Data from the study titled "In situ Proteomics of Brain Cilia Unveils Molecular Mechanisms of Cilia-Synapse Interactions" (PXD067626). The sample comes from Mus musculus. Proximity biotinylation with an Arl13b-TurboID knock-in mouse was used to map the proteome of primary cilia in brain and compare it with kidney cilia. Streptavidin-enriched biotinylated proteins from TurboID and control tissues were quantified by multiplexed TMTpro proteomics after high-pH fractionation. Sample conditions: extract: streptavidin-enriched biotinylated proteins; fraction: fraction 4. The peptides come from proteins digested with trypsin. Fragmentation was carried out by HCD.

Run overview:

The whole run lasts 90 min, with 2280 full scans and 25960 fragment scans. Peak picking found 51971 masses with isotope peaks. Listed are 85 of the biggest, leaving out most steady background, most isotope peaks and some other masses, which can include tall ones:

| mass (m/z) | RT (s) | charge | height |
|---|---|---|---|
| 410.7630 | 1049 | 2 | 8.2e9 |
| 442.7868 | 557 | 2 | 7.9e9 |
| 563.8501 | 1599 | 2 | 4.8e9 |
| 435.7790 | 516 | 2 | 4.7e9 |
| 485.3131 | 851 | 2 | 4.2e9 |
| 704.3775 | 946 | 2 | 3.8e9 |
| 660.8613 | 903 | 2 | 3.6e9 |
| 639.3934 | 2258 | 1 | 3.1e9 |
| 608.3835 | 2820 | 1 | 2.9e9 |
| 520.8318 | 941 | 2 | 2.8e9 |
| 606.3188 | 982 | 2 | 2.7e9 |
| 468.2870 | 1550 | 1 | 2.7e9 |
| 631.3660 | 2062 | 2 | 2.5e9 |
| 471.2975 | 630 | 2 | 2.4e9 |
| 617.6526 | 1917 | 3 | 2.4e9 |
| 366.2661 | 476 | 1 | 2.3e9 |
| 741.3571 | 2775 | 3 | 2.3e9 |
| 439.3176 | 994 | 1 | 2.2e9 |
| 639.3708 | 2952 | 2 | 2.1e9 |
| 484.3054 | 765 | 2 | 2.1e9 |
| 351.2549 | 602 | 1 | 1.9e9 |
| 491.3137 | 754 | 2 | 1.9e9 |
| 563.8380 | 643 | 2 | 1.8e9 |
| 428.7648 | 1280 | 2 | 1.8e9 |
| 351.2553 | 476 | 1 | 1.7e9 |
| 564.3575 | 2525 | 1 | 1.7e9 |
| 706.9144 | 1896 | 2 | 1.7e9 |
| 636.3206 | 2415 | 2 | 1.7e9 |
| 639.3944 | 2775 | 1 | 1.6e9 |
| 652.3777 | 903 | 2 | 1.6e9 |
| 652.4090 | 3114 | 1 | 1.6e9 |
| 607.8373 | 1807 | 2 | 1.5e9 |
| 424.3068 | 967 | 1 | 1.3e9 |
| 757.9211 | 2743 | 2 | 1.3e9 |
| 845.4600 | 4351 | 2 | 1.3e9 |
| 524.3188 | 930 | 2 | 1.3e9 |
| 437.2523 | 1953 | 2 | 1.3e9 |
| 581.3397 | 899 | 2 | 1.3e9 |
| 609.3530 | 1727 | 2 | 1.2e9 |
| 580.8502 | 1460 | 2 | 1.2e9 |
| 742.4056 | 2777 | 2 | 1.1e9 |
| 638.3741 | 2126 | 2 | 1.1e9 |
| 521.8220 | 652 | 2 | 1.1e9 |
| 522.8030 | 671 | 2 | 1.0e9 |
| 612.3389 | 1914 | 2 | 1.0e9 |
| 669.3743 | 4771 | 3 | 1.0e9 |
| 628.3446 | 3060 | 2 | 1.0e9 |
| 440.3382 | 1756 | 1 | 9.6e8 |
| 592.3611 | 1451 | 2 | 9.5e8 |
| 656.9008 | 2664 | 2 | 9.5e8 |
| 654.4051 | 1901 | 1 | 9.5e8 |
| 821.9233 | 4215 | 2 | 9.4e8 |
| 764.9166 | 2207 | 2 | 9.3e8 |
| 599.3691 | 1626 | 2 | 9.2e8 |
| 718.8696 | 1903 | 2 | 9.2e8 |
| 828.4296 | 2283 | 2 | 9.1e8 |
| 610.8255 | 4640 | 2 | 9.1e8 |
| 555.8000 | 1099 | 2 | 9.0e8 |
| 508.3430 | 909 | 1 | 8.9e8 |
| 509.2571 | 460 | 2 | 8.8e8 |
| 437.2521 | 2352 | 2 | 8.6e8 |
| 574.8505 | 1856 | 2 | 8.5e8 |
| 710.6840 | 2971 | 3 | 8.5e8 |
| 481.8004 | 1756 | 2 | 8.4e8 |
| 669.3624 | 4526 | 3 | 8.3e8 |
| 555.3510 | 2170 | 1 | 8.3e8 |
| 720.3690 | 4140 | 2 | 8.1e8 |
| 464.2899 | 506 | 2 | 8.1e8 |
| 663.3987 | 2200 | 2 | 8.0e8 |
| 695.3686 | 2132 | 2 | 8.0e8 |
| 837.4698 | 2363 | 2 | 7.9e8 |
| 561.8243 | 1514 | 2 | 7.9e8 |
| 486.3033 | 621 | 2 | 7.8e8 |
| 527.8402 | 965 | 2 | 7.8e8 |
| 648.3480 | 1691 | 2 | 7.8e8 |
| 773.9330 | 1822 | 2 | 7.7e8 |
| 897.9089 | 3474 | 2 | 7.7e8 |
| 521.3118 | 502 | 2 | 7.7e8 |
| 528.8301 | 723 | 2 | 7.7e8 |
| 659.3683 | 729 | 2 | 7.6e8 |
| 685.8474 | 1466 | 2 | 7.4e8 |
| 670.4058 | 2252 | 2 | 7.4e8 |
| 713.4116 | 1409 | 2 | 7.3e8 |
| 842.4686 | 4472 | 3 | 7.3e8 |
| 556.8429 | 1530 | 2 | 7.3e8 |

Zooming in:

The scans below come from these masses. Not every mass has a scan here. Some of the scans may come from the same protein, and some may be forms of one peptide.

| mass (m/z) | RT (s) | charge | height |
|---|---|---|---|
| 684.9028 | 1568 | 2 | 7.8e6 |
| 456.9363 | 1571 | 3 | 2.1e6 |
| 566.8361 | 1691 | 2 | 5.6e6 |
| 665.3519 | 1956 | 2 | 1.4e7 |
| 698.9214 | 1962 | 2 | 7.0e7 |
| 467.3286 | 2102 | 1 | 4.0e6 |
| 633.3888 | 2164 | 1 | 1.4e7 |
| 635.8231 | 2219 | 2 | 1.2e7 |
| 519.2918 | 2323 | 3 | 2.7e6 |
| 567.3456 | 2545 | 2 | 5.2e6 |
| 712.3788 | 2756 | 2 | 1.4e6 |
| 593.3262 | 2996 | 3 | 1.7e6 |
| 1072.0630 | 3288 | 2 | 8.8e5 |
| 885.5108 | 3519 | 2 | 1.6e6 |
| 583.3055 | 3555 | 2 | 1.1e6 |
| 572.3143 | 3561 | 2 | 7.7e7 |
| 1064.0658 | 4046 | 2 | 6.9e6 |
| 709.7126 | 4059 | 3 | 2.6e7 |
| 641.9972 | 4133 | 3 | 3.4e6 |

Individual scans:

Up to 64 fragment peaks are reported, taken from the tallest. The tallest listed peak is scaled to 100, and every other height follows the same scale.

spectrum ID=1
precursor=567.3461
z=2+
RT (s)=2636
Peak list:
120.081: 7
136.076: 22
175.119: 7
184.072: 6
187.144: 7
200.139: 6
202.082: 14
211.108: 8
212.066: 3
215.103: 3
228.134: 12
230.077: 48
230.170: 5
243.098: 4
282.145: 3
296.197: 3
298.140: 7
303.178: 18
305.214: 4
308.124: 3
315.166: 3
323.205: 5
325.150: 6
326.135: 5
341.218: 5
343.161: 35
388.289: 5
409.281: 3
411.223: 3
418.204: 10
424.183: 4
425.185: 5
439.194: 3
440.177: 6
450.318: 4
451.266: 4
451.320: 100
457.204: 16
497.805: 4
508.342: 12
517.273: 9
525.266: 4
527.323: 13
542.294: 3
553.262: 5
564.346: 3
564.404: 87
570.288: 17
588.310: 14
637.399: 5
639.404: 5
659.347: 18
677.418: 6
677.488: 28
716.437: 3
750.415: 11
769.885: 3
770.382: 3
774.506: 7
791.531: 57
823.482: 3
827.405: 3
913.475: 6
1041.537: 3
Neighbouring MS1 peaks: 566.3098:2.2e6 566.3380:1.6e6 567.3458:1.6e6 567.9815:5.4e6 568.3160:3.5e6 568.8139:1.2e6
Peptide matches: {"NDINLLK(+304.21)": 0.98}
Annotation:
internal-IN-CO: 200.139
a2: 202.082
b2-H2O: 212.066
internal-IN: 228.134
b2: 230.077
whole tag: 305.214
a3: 315.166
b3-H2O: 325.150
b3-NH3: 326.135
internal-INL: 341.218
b3: 343.161
b4-H2O: 439.194
b4-NH3: 440.177
y1: 451.320
b4: 457.204
a5: 542.294
b5-NH3: 553.262
y2: 564.404
b5: 570.288
y3: 677.488
y4-NH3: 774.506
y4: 791.531

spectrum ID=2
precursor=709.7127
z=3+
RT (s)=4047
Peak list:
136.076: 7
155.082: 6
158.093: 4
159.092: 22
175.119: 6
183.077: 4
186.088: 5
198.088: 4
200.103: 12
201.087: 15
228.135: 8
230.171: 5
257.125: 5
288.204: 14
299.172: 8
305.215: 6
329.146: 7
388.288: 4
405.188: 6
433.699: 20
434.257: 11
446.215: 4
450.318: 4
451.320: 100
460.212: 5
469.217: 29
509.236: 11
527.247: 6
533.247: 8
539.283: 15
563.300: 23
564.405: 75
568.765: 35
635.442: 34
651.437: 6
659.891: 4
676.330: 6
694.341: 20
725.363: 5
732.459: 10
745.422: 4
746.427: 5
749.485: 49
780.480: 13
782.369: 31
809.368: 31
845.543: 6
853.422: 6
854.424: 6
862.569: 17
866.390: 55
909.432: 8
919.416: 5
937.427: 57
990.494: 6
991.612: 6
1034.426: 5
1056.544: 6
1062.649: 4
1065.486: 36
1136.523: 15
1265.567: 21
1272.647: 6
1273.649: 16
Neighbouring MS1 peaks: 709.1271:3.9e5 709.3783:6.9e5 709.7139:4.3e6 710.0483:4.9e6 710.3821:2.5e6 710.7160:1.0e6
Peptide matches: {"(+304.21)-EEMDGAQAELNALK(+304.21)": 0.99}
Annotation:
internal-NA-CO: 158.093
internal-AE-H2O: 183.077
internal-NA: 186.088
internal-AQ: 200.103
internal-AE: 201.087
internal-LN: 228.135
internal-GAQ: 257.125
internal-LNA: 299.172
whole tag: 305.215
internal-QAE: 329.146
b1: 434.257
y1: 451.320
b2: 563.300
y2: 564.405
y3: 635.442
y10²⁺: 659.891
b3-H2O: 676.330
b3: 694.341
y4-NH3: 732.459
y4: 749.485
b4: 809.368
y5-NH3: 845.543
y5: 862.569
b5: 866.390
a6: 909.432
b6-H2O: 919.416
b6: 937.427
y6: 991.612
y7: 1062.649
b7: 1065.486
b8: 1136.523
b9: 1265.567

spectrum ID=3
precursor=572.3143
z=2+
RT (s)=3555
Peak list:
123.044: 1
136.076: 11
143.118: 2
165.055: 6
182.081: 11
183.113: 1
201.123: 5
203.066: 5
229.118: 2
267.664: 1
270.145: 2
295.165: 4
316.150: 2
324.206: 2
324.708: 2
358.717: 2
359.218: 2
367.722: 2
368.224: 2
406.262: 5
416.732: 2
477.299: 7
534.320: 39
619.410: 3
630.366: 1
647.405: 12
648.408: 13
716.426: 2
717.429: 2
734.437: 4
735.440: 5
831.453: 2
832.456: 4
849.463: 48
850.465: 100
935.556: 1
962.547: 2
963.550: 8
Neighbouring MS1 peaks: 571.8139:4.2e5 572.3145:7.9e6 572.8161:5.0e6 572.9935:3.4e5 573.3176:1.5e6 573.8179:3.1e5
Peptide matches: {"(+304.21)-TAGLSDLY": 0.99}
Annotation:
imm. Y: 136.076
y1: 182.081
internal-LS-H2O: 183.113
internal-LS: 201.123
internal-SD: 203.066
internal-DL: 229.118
y2: 295.165
internal-LSD: 316.150
b1: 406.262
b2: 477.299
b3: 534.320
a4: 619.410
b4: 647.405
b5-H2O: 716.426
b5: 734.437
b6-H2O: 831.453
b6: 849.463
b7: 962.547

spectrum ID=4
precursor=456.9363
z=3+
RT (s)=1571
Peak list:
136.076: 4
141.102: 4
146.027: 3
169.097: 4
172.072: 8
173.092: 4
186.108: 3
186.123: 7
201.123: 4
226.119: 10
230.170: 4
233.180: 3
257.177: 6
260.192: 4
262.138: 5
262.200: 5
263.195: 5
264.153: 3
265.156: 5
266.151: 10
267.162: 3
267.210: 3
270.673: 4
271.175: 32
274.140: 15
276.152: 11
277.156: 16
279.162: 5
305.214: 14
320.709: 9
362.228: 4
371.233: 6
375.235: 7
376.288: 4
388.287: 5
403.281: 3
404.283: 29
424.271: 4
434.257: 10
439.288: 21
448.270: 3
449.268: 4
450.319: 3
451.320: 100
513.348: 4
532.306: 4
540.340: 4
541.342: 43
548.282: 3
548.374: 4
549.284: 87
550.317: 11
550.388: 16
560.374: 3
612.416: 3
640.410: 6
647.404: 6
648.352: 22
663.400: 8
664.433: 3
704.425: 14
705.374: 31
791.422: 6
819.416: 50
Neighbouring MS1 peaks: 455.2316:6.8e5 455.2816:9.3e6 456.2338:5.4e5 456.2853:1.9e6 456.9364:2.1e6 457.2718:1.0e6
Peptide matches: {"(+304.21)-EDVGNVK(+304.21)": 0.99}
Annotation:
internal-GN: 172.072
whole tag: 305.214
b1: 434.257
y1: 451.320
b2: 549.284
y2: 550.388
y3-NH3: 647.404
b3: 648.352
y3: 664.433
y4-NH3: 704.425
b4: 705.374
a5: 791.422
b5: 819.416

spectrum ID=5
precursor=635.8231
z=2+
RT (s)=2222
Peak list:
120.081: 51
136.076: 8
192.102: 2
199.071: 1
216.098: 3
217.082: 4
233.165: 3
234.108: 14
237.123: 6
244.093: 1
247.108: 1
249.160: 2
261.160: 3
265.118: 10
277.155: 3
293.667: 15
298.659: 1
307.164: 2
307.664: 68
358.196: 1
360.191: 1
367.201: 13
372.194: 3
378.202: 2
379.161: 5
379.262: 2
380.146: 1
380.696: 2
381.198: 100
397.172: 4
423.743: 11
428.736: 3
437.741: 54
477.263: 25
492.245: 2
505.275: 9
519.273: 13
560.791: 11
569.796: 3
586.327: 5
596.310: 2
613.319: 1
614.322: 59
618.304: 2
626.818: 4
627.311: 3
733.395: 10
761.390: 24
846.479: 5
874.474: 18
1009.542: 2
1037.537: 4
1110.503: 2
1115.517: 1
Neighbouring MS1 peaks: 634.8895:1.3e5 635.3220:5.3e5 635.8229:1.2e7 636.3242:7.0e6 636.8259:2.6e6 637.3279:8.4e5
Peptide matches: {"(+304.21)-GDHFLYTN": 0.99}
Annotation:
imm. F: 120.081
imm. Y: 136.076
y2-H2O: 216.098
y2-NH3: 217.082
internal-FL-CO: 233.165
y2: 234.108
internal-YT-CO: 237.123
internal-YT-H2O: 247.108
internal-LY-CO: 249.160
internal-FL: 261.160
internal-YT: 265.118
internal-LY: 277.155
internal-LYT-H2O: 360.191
b4-H2O²⁺: 372.194
internal-LYT: 378.202
y3-H2O: 379.161
y3-NH3: 380.146
b4²⁺: 381.198
y3: 397.172
b5-H2O²⁺: 428.736
b5²⁺: 437.741
b2: 477.263
y4-H2O: 492.245
b6²⁺: 519.273
b7-H2O²⁺: 560.791
b7²⁺: 569.796
a3: 586.327
b3-H2O: 596.310
b3: 614.322
prec-H2O²⁺: 626.818
prec-NH3²⁺: 627.311
a4: 733.395
b4: 761.390
a5: 846.479
b5: 874.474
a6: 1009.542
b6: 1037.537

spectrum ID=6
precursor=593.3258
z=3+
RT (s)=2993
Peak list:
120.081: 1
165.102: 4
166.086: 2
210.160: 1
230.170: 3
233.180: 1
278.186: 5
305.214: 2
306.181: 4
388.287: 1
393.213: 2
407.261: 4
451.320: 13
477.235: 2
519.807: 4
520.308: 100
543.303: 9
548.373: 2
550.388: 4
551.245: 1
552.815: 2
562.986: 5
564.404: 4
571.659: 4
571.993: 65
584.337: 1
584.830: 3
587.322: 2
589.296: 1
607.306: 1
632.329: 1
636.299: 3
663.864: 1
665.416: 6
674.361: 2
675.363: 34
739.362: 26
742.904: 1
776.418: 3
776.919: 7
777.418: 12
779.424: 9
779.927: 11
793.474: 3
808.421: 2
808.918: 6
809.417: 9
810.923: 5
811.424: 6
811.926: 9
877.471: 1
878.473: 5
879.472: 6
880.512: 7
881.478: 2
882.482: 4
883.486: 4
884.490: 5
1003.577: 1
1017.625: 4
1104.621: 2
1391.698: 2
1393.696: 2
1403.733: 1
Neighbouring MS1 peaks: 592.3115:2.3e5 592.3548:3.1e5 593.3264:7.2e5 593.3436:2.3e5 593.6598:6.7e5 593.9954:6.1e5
Peptide matches: {"(+304.21)-M(+15.99)ATDPENIIK(+304.21), carrying a sodium ion in place of a proton (+21.982 Da) at an undetermined site": 0.35}
Annotation:
whole tag: 305.214
y1: 451.320
y6²⁺: 520.308
y2: 564.404
prec-CH4SO³⁺: 571.993
prec-H2O³⁺: 587.322
internal-PE(+21.98)NII: 589.296
y9²⁺: 663.864
b4-CH4SO: 675.363
b4: 739.362

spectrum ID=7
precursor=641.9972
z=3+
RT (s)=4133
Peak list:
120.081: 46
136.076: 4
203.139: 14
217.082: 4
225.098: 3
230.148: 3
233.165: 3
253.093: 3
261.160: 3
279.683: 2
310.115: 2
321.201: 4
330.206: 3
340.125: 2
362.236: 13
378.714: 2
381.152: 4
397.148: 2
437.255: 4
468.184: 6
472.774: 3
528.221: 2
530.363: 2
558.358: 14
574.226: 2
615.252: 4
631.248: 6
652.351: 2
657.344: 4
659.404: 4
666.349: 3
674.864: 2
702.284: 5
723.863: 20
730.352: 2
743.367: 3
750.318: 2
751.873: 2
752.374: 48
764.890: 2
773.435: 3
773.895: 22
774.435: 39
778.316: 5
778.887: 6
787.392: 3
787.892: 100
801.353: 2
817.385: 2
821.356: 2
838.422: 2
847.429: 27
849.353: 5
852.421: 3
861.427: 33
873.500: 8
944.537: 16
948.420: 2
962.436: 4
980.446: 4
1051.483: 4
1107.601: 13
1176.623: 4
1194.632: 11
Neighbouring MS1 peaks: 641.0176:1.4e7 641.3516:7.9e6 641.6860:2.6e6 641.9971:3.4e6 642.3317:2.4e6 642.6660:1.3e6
Peptide matches: {"(+304.21)-GPVTDVAYSHDGAFLA": 0.99}
Annotation:
imm. F: 120.081
imm. Y: 136.076
y2: 203.139
internal-TD: 217.082
internal-SH: 225.098
internal-FL-CO: 233.165
internal-HD: 253.093
internal-FL: 261.160
internal-HDG: 310.115
internal-SHD: 340.125
b1: 362.236
internal-HDGA: 381.152
internal-SHDG: 397.148
a3: 530.363
b3: 558.358
b10-H2O²⁺: 657.344
b4: 659.404
b10²⁺: 666.349
b11²⁺: 723.863
y7: 730.352
b12-H2O²⁺: 743.367
b12²⁺: 752.374
b5: 774.435
b13-H2O²⁺: 778.887
b13²⁺: 787.892
y8: 817.385
b14-H2O²⁺: 852.421
b14²⁺: 861.427
b6: 873.500
b7: 944.537
y9-H2O: 962.436
y9: 980.446
y10: 1051.483
b8: 1107.601
b9-H2O: 1176.623
b9: 1194.632

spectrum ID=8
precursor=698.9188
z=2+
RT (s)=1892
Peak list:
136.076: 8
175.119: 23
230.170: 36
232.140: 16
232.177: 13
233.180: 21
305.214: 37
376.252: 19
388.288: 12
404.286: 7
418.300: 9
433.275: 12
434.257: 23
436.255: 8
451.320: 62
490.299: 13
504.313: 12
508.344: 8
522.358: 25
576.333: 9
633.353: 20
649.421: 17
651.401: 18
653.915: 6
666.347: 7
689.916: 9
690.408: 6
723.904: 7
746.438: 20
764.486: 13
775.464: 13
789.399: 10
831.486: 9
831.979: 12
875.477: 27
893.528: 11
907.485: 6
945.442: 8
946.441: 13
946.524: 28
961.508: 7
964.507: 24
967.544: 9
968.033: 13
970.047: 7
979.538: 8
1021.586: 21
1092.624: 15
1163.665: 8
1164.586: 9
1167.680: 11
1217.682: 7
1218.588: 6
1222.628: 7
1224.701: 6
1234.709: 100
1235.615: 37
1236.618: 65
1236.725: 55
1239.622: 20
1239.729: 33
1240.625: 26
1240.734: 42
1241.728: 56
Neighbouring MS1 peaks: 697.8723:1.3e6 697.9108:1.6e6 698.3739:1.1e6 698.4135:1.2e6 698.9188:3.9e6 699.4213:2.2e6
Peptide matches: {"(+304.21)-AQELEAK(+304.21)": 0.99}
Annotation:
whole tag: 305.214
b1: 376.252
y1: 451.320
b2: 504.313
y2: 522.358
b3: 633.353
y3: 651.401
prec-H2O²⁺: 689.916
prec-NH3²⁺: 690.408
b4: 746.438
y4: 764.486
b5: 875.477
y5: 893.528
b6: 946.524
y6: 1021.586

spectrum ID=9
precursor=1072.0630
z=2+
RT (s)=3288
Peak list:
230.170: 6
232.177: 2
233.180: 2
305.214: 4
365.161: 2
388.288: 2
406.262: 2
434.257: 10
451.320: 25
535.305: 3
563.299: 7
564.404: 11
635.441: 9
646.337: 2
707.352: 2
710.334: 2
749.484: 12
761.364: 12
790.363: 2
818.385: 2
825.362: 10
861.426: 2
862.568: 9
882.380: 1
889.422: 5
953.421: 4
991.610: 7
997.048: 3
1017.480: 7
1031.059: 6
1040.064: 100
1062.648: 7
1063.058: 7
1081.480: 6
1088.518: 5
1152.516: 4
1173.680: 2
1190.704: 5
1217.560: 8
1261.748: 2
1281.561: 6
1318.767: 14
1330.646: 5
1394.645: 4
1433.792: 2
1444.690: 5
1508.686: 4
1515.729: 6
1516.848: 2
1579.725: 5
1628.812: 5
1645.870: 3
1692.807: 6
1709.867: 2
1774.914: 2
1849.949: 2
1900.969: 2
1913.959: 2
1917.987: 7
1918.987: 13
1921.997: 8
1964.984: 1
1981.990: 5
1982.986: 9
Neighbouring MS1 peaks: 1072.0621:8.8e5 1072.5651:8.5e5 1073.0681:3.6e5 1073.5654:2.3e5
Compared with scan 2, this peptide measures about 16.00 Da heavier. Recurring here: that scan's b2, y1, y2, y3, y4, y5, y6 and y7. Moved by the same mass: scan 2's b3 to 710.334, b4 to 825.362, b5 to 882.380, b6 to 953.421, b7 to 1081.480.
Peptide matches: {"(+304.21)-EEM(+15.99)DGAQAELNALK(+304.21)": 0.99}
Annotation:
whole tag: 305.214
a1: 406.262
b1: 434.257
y1: 451.320
a2: 535.305
b2: 563.299
y2: 564.404
y3: 635.441
b3-CH4SO: 646.337
b3: 710.334
y4: 749.484
b4-CH4SO: 761.364
b5-CH4SO: 818.385
b4: 825.362
y5: 862.568
b5: 882.380
b6-CH4SO: 889.422
b6: 953.421
y6: 991.610
b7-CH4SO: 1017.480
prec-CH4SO²⁺: 1040.064
y7: 1062.648
prec-H2O²⁺: 1063.058
b7: 1081.480
b8-CH4SO: 1088.518
b8: 1152.516
y8-NH3: 1173.680
y8: 1190.704
b9-CH4SO: 1217.560
y9: 1261.748
b9: 1281.561
y10: 1318.767
b10-CH4SO: 1330.646
b10: 1394.645
y11: 1433.792
b11-CH4SO: 1444.690
b11: 1508.686
b12-CH4SO: 1515.729
b12: 1579.725
b13-CH4SO: 1628.812
y13-CH4SO: 1645.870
b13: 1692.807
y13: 1709.867

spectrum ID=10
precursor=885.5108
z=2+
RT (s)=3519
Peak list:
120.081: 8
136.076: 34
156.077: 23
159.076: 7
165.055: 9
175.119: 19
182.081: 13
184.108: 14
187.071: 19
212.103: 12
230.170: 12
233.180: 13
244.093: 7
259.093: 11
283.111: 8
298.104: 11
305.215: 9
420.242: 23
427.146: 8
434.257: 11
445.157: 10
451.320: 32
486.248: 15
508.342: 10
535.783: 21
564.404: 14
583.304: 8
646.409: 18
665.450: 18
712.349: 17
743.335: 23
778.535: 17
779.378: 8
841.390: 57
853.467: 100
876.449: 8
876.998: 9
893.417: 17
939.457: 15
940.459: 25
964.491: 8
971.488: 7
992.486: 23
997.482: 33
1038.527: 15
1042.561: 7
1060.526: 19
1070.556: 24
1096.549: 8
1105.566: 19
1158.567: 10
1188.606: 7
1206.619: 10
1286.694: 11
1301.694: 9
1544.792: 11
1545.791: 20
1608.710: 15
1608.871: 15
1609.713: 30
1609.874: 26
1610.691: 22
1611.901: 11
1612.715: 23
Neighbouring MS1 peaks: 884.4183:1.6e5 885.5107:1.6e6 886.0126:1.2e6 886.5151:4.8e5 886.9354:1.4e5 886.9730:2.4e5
Peptide matches: {"(+304.21)-EESENVLTLK(+304.21)": 0.99}
Annotation:
whole tag: 305.215
b1: 434.257
y1: 451.320
y2: 564.404
y3: 665.450
y4: 778.535
b4: 779.378
prec-NH3²⁺: 876.998
b5: 893.417
a6: 964.491
b6: 992.486
b7: 1105.566
b8-H2O: 1188.606
b8: 1206.619
b9-H2O: 1301.694
Looks chimeric with: (+304.21)-DYEEVGVDSVEGEGEEEGEEY (3+, m/z 885.04): y1 182.081, b2 583.304, b3 712.349, b4 841.390, b5 940.459, b6 997.482, b7 1096.549

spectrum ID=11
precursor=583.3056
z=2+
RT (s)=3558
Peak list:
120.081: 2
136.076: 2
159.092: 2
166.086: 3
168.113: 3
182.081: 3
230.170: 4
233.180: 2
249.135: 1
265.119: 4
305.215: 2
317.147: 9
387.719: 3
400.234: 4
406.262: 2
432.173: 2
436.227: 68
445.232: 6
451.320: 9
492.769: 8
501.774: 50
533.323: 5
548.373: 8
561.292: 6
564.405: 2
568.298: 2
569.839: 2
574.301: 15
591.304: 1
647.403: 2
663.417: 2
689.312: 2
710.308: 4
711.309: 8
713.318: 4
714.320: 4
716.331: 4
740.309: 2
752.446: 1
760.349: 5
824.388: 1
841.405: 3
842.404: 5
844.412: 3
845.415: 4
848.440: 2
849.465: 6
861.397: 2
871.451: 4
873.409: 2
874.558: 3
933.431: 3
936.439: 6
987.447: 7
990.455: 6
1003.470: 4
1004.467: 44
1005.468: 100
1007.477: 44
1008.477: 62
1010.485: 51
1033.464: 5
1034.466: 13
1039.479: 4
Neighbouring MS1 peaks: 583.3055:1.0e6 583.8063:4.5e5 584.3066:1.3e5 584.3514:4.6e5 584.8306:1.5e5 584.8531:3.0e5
Peptide matches: {"(+304.21)-TAGLSDLY plus a sodium ion in place of a proton (+21.982 Da), site not determined": 0.40}
Annotation:
imm. Y: 136.076
y1: 182.081
whole tag: 305.215
b1: 406.262
y3: 432.173
prec-H2O²⁺: 574.301
b4: 647.403
y6: 689.312
y7: 760.349
b6: 871.451

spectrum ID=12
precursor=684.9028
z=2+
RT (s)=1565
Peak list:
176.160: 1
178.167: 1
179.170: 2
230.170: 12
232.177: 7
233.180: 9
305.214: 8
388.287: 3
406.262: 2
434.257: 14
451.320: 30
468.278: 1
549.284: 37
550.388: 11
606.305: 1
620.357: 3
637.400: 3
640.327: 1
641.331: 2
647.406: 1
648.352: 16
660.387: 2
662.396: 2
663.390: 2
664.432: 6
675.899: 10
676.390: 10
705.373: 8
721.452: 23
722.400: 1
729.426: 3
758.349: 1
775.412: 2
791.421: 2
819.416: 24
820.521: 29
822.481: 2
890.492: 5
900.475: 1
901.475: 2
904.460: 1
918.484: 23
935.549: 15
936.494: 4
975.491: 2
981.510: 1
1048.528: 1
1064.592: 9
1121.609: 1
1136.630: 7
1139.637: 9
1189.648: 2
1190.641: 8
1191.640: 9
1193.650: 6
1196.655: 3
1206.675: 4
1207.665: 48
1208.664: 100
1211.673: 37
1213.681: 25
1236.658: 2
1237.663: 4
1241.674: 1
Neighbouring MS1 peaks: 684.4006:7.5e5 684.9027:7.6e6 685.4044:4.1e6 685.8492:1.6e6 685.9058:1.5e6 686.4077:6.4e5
The same neutral mass as scan 4, at another charge and at about the same time. Shared peaks include that scan's b1, b2, b3, b4, b5, y1, y2 and y3.
Peptide matches: {"(+304.21)-EDVGNVK(+304.21)": 0.99}
Annotation:
whole tag: 305.214
a1: 406.262
b1: 434.257
y1: 451.320
y6²⁺: 468.278
b2: 549.284
y2: 550.388
a3: 620.357
y3-NH3: 647.406
b3: 648.352
y3: 664.432
prec-H2O²⁺: 675.899
prec-NH3²⁺: 676.390
b4: 705.373
y4: 721.452
a5: 791.421
b5: 819.416
y5: 820.521
a6: 890.492
b6-H2O: 900.475
b6: 918.484
y6: 935.549

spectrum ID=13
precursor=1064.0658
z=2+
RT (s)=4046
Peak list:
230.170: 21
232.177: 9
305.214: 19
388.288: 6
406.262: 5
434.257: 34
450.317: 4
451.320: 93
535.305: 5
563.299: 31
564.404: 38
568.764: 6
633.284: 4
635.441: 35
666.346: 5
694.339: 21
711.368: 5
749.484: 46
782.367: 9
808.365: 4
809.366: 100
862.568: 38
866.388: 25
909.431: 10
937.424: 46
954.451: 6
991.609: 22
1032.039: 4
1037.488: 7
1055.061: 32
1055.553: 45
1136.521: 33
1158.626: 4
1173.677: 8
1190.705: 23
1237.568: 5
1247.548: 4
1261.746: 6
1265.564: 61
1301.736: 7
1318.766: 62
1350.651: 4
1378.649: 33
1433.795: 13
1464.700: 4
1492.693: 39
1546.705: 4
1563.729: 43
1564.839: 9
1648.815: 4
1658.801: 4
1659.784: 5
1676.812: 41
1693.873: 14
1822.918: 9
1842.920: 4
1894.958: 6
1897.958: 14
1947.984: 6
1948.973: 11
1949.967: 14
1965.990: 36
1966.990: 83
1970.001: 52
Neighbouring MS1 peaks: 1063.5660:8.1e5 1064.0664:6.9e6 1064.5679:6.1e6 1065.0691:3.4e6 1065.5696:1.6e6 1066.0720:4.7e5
The same neutral mass as scan 2, at another charge and at about the same time. Recurring here: scan 2's b8, b9, y1, y2, y3, y4, y5 and y6.
Peptide matches: {"(+304.21)-EEMDGAQAELNALK(+304.21)": 0.99}
Annotation:
whole tag: 305.214
a1: 406.262
b1: 434.257
y1: 451.320
a2: 535.305
b2: 563.299
y2: 564.404
y3: 635.441
a3: 666.346
b3: 694.339
y4: 749.484
b4: 809.366
y5: 862.568
b5: 866.388
a6: 909.431
b6: 937.424
y6: 991.609
prec-H2O²⁺: 1055.061
prec-NH3²⁺: 1055.553
b8: 1136.521
y8-NH3: 1173.677
y8: 1190.705
a9: 1237.568
b9-H2O: 1247.548
y9: 1261.746
b9: 1265.564
y10-NH3: 1301.736
y10: 1318.766
a10: 1350.651
b10: 1378.649
y11: 1433.795
a11: 1464.700
b11: 1492.693
b12-NH3: 1546.705
b12: 1563.729
y12: 1564.839
a13: 1648.815
b13-H2O: 1658.801
b13-NH3: 1659.784
b13: 1676.812
y13: 1693.873

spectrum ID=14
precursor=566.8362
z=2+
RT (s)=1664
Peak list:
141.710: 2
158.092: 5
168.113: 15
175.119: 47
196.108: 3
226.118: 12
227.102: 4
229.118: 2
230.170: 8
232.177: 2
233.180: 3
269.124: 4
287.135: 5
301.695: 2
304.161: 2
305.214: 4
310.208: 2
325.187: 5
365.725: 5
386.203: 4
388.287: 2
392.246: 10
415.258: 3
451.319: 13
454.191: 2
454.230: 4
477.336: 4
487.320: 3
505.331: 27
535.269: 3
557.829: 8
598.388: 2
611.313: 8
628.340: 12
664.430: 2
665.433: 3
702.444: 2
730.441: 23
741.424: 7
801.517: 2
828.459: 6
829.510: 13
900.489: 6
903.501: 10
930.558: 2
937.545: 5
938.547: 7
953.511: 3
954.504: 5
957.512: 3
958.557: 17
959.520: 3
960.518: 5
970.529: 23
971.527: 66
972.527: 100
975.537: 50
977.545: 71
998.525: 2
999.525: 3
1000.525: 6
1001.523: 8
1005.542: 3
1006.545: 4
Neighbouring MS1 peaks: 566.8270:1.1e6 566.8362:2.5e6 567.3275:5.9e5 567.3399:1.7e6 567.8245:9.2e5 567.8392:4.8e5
Peptide matches: {"(+304.21)-SLPQVER": 0.98}
Annotation:
y1-NH3: 158.092
y1: 175.119
y2-NH3: 287.135
y2: 304.161
whole tag: 305.214
internal-PQV: 325.187
y3-NH3: 386.203
b1: 392.246
internal-PQVE: 454.230
a2: 477.336
b2-H2O: 487.320
b2: 505.331
prec-H2O²⁺: 557.829
y5-NH3: 611.313
y5: 628.340
a4: 702.444
b4: 730.441
y6: 741.424
a5: 801.517
b5: 829.510
a6: 930.558
b6: 958.557

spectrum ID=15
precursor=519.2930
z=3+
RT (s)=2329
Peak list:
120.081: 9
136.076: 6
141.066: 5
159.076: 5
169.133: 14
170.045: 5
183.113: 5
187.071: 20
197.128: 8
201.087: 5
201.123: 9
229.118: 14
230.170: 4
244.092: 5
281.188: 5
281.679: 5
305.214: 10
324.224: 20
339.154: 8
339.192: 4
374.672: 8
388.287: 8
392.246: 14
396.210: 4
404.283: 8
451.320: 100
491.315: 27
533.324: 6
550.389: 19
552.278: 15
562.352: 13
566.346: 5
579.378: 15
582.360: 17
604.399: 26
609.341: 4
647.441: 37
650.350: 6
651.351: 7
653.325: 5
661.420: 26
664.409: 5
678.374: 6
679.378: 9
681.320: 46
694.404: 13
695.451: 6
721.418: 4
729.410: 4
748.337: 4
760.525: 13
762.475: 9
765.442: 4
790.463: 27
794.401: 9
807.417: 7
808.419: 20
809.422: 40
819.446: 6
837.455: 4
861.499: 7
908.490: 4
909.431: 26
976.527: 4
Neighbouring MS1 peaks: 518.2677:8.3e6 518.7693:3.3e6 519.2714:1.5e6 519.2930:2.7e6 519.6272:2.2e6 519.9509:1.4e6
Peptide matches: {"(+304.21)-SC(+57.02)EIDPVK(+304.21)": 0.99}
Annotation:
whole tag: 305.214
y3²⁺: 324.224
b1: 392.246
y1: 451.320
y2: 550.389
b2: 552.278
y3: 647.441
a3: 653.325
b3: 681.320
y4: 762.475
b4: 794.401
b5: 909.431
Looks chimeric with: (+304.21)-SVLGEADQK(+304.21) (3+, m/z 518.97): b2 491.315, y2 579.378, b3 604.399, b4 661.420, y3 694.404, y4 765.442, b5 790.463, b6 861.499, b7 976.527

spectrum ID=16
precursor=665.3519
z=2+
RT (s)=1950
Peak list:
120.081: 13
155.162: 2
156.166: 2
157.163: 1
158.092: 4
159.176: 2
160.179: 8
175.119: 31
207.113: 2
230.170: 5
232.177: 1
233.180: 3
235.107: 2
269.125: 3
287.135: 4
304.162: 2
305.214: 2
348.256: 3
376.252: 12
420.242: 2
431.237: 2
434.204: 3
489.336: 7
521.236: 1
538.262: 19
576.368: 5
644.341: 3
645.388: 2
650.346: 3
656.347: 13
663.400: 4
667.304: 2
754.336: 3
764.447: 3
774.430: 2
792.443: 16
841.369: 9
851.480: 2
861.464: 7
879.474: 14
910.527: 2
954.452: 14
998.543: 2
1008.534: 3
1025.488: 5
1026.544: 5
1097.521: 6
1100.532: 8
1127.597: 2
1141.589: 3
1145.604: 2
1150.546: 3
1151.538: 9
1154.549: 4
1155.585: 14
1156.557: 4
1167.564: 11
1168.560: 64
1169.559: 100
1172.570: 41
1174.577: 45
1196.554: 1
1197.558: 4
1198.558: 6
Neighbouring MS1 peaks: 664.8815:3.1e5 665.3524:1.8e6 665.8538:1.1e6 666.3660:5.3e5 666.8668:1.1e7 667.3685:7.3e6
Peptide matches: {"(+304.21)-ALSSESFER": 0.99}
Annotation:
imm. F: 120.081
y1-NH3: 158.092
y1: 175.119
y2-NH3: 287.135
y2: 304.162
whole tag: 305.214
a1: 348.256
b1: 376.252
y3-NH3: 434.204
b2: 489.336
y4-NH3: 521.236
y4: 538.262
b3: 576.368
b4-H2O: 645.388
prec-H2O²⁺: 656.347
b4: 663.400
y5: 667.304
y6: 754.336
a5: 764.447
b5-H2O: 774.430
b5: 792.443
y7: 841.369
a6: 851.480
b6-H2O: 861.464
b6: 879.474
y8: 954.452
a7: 998.543
b7-H2O: 1008.534
b7: 1026.544
a8: 1127.597
b8: 1155.585

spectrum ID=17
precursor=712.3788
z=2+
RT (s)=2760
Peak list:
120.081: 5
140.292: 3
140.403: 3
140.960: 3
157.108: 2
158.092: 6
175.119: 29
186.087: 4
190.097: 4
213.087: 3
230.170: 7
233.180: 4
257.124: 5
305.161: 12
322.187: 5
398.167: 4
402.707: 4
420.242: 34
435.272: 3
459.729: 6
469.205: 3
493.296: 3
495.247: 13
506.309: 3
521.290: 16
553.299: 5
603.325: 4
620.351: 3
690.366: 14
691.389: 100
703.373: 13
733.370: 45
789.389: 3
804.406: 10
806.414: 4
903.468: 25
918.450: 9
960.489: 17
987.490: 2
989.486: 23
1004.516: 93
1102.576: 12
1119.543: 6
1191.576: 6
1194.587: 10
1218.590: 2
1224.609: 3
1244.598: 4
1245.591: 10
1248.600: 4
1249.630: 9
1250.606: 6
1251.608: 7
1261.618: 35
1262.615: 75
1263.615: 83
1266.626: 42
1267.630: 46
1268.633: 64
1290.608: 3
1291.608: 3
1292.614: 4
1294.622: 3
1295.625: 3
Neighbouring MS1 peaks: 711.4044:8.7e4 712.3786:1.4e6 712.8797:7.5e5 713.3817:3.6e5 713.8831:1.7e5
Peptide matches: {"(+304.21)-DTPDANAIFR": 0.99}
Annotation:
imm. F: 120.081
y1-H2O: 157.108
y1-NH3: 158.092
y1: 175.119
internal-AN: 186.087
internal-PD: 213.087
internal-ANA: 257.124
y2-NH3: 305.161
y2: 322.187
internal-PDAN: 398.167
b1: 420.242
y3: 435.272
internal-PDANA: 469.205
a2: 493.296
y4: 506.309
b2: 521.290
y5-NH3: 603.325
y5: 620.351
y6: 691.389
prec-H2O²⁺: 703.373
b4: 733.370
y7-NH3: 789.389
b5: 804.406
y7: 806.414
y8: 903.468
b6: 918.450
y9-NH3: 987.490
b7: 989.486
y9: 1004.516
b8: 1102.576
b9: 1249.630

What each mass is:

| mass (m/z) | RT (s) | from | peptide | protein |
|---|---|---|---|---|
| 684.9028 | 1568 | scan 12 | (+304.21)-EDVGNVK(+304.21) | Ttll12 |
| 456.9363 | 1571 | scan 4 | (+304.21)-EDVGNVK(+304.21) | Ttll12 |
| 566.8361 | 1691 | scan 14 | (+304.21)-SLPQVER | Wdr1 |
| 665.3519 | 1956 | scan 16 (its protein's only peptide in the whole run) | (+304.21)-ALSSESFER | Pdk3 (rests on one peptide) |
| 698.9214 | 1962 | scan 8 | (+304.21)-AQELEAK(+304.21) | Surf6 |
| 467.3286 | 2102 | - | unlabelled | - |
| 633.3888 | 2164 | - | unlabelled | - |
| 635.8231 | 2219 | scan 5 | (+304.21)-GDHFLYTN | Wdr1 |
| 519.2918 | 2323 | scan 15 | (+304.21)-SC(+57.02)EIDPVK(+304.21) | Rasa2 (or a close relative) |
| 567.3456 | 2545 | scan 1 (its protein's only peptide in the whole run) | NDINLLK(+304.21) | Glg1 (rests on one peptide) |
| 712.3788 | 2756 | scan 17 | (+304.21)-DTPDANAIFR | Rasa2 |
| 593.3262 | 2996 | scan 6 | (+304.21)-M(+15.99)ATDPENIIK(+304.21) plus a sodium ion in place of a proton (+21.982 Da), site not determined (only a guess) | Syp, if the peptide is right |
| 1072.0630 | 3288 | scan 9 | (+304.21)-EEM(+15.99)DGAQAELNALK(+304.21) | Tsg101 |
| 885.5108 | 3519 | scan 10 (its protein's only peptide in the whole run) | (+304.21)-EESENVLTLK(+304.21) | Ppp3cc (rests on one peptide) |
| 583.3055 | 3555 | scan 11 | (+304.21)-TAGLSDLY + a sodium ion in place of a proton (+21.982 Da) (site open) (only a guess) | Tsg101, if the peptide is right |
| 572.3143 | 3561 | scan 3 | (+304.21)-TAGLSDLY | Tsg101 |
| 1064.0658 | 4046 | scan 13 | (+304.21)-EEMDGAQAELNALK(+304.21) | Tsg101 |
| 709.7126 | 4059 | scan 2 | (+304.21)-EEMDGAQAELNALK(+304.21) | Tsg101 |
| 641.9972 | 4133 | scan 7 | (+304.21)-GPVTDVAYSHDGAFLA | Wdr1 |

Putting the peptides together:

- Scans 2, 3, 9 and 13: 2 peptides of Tumor susceptibility gene 101 protein (Tsg101, Q61187). These scans cover residues 245-258 and 384-391 of its 391 residues. Scan 11 may belong here too.
- Scans 5, 7 and 14: 3 peptides of WD repeat-containing protein 1 (Wdr1, O88342). These scans cover residues 11-17, 29-36 and 490-505 of its 606 residues.
- Scans 15 and 17: 2 peptides of Ras GTPase-activating protein 2 (Rasa2, P58069). These scans cover residues 387-396 and 434-441 of its 847 residues. 1 of the peptides could also come from a close relative.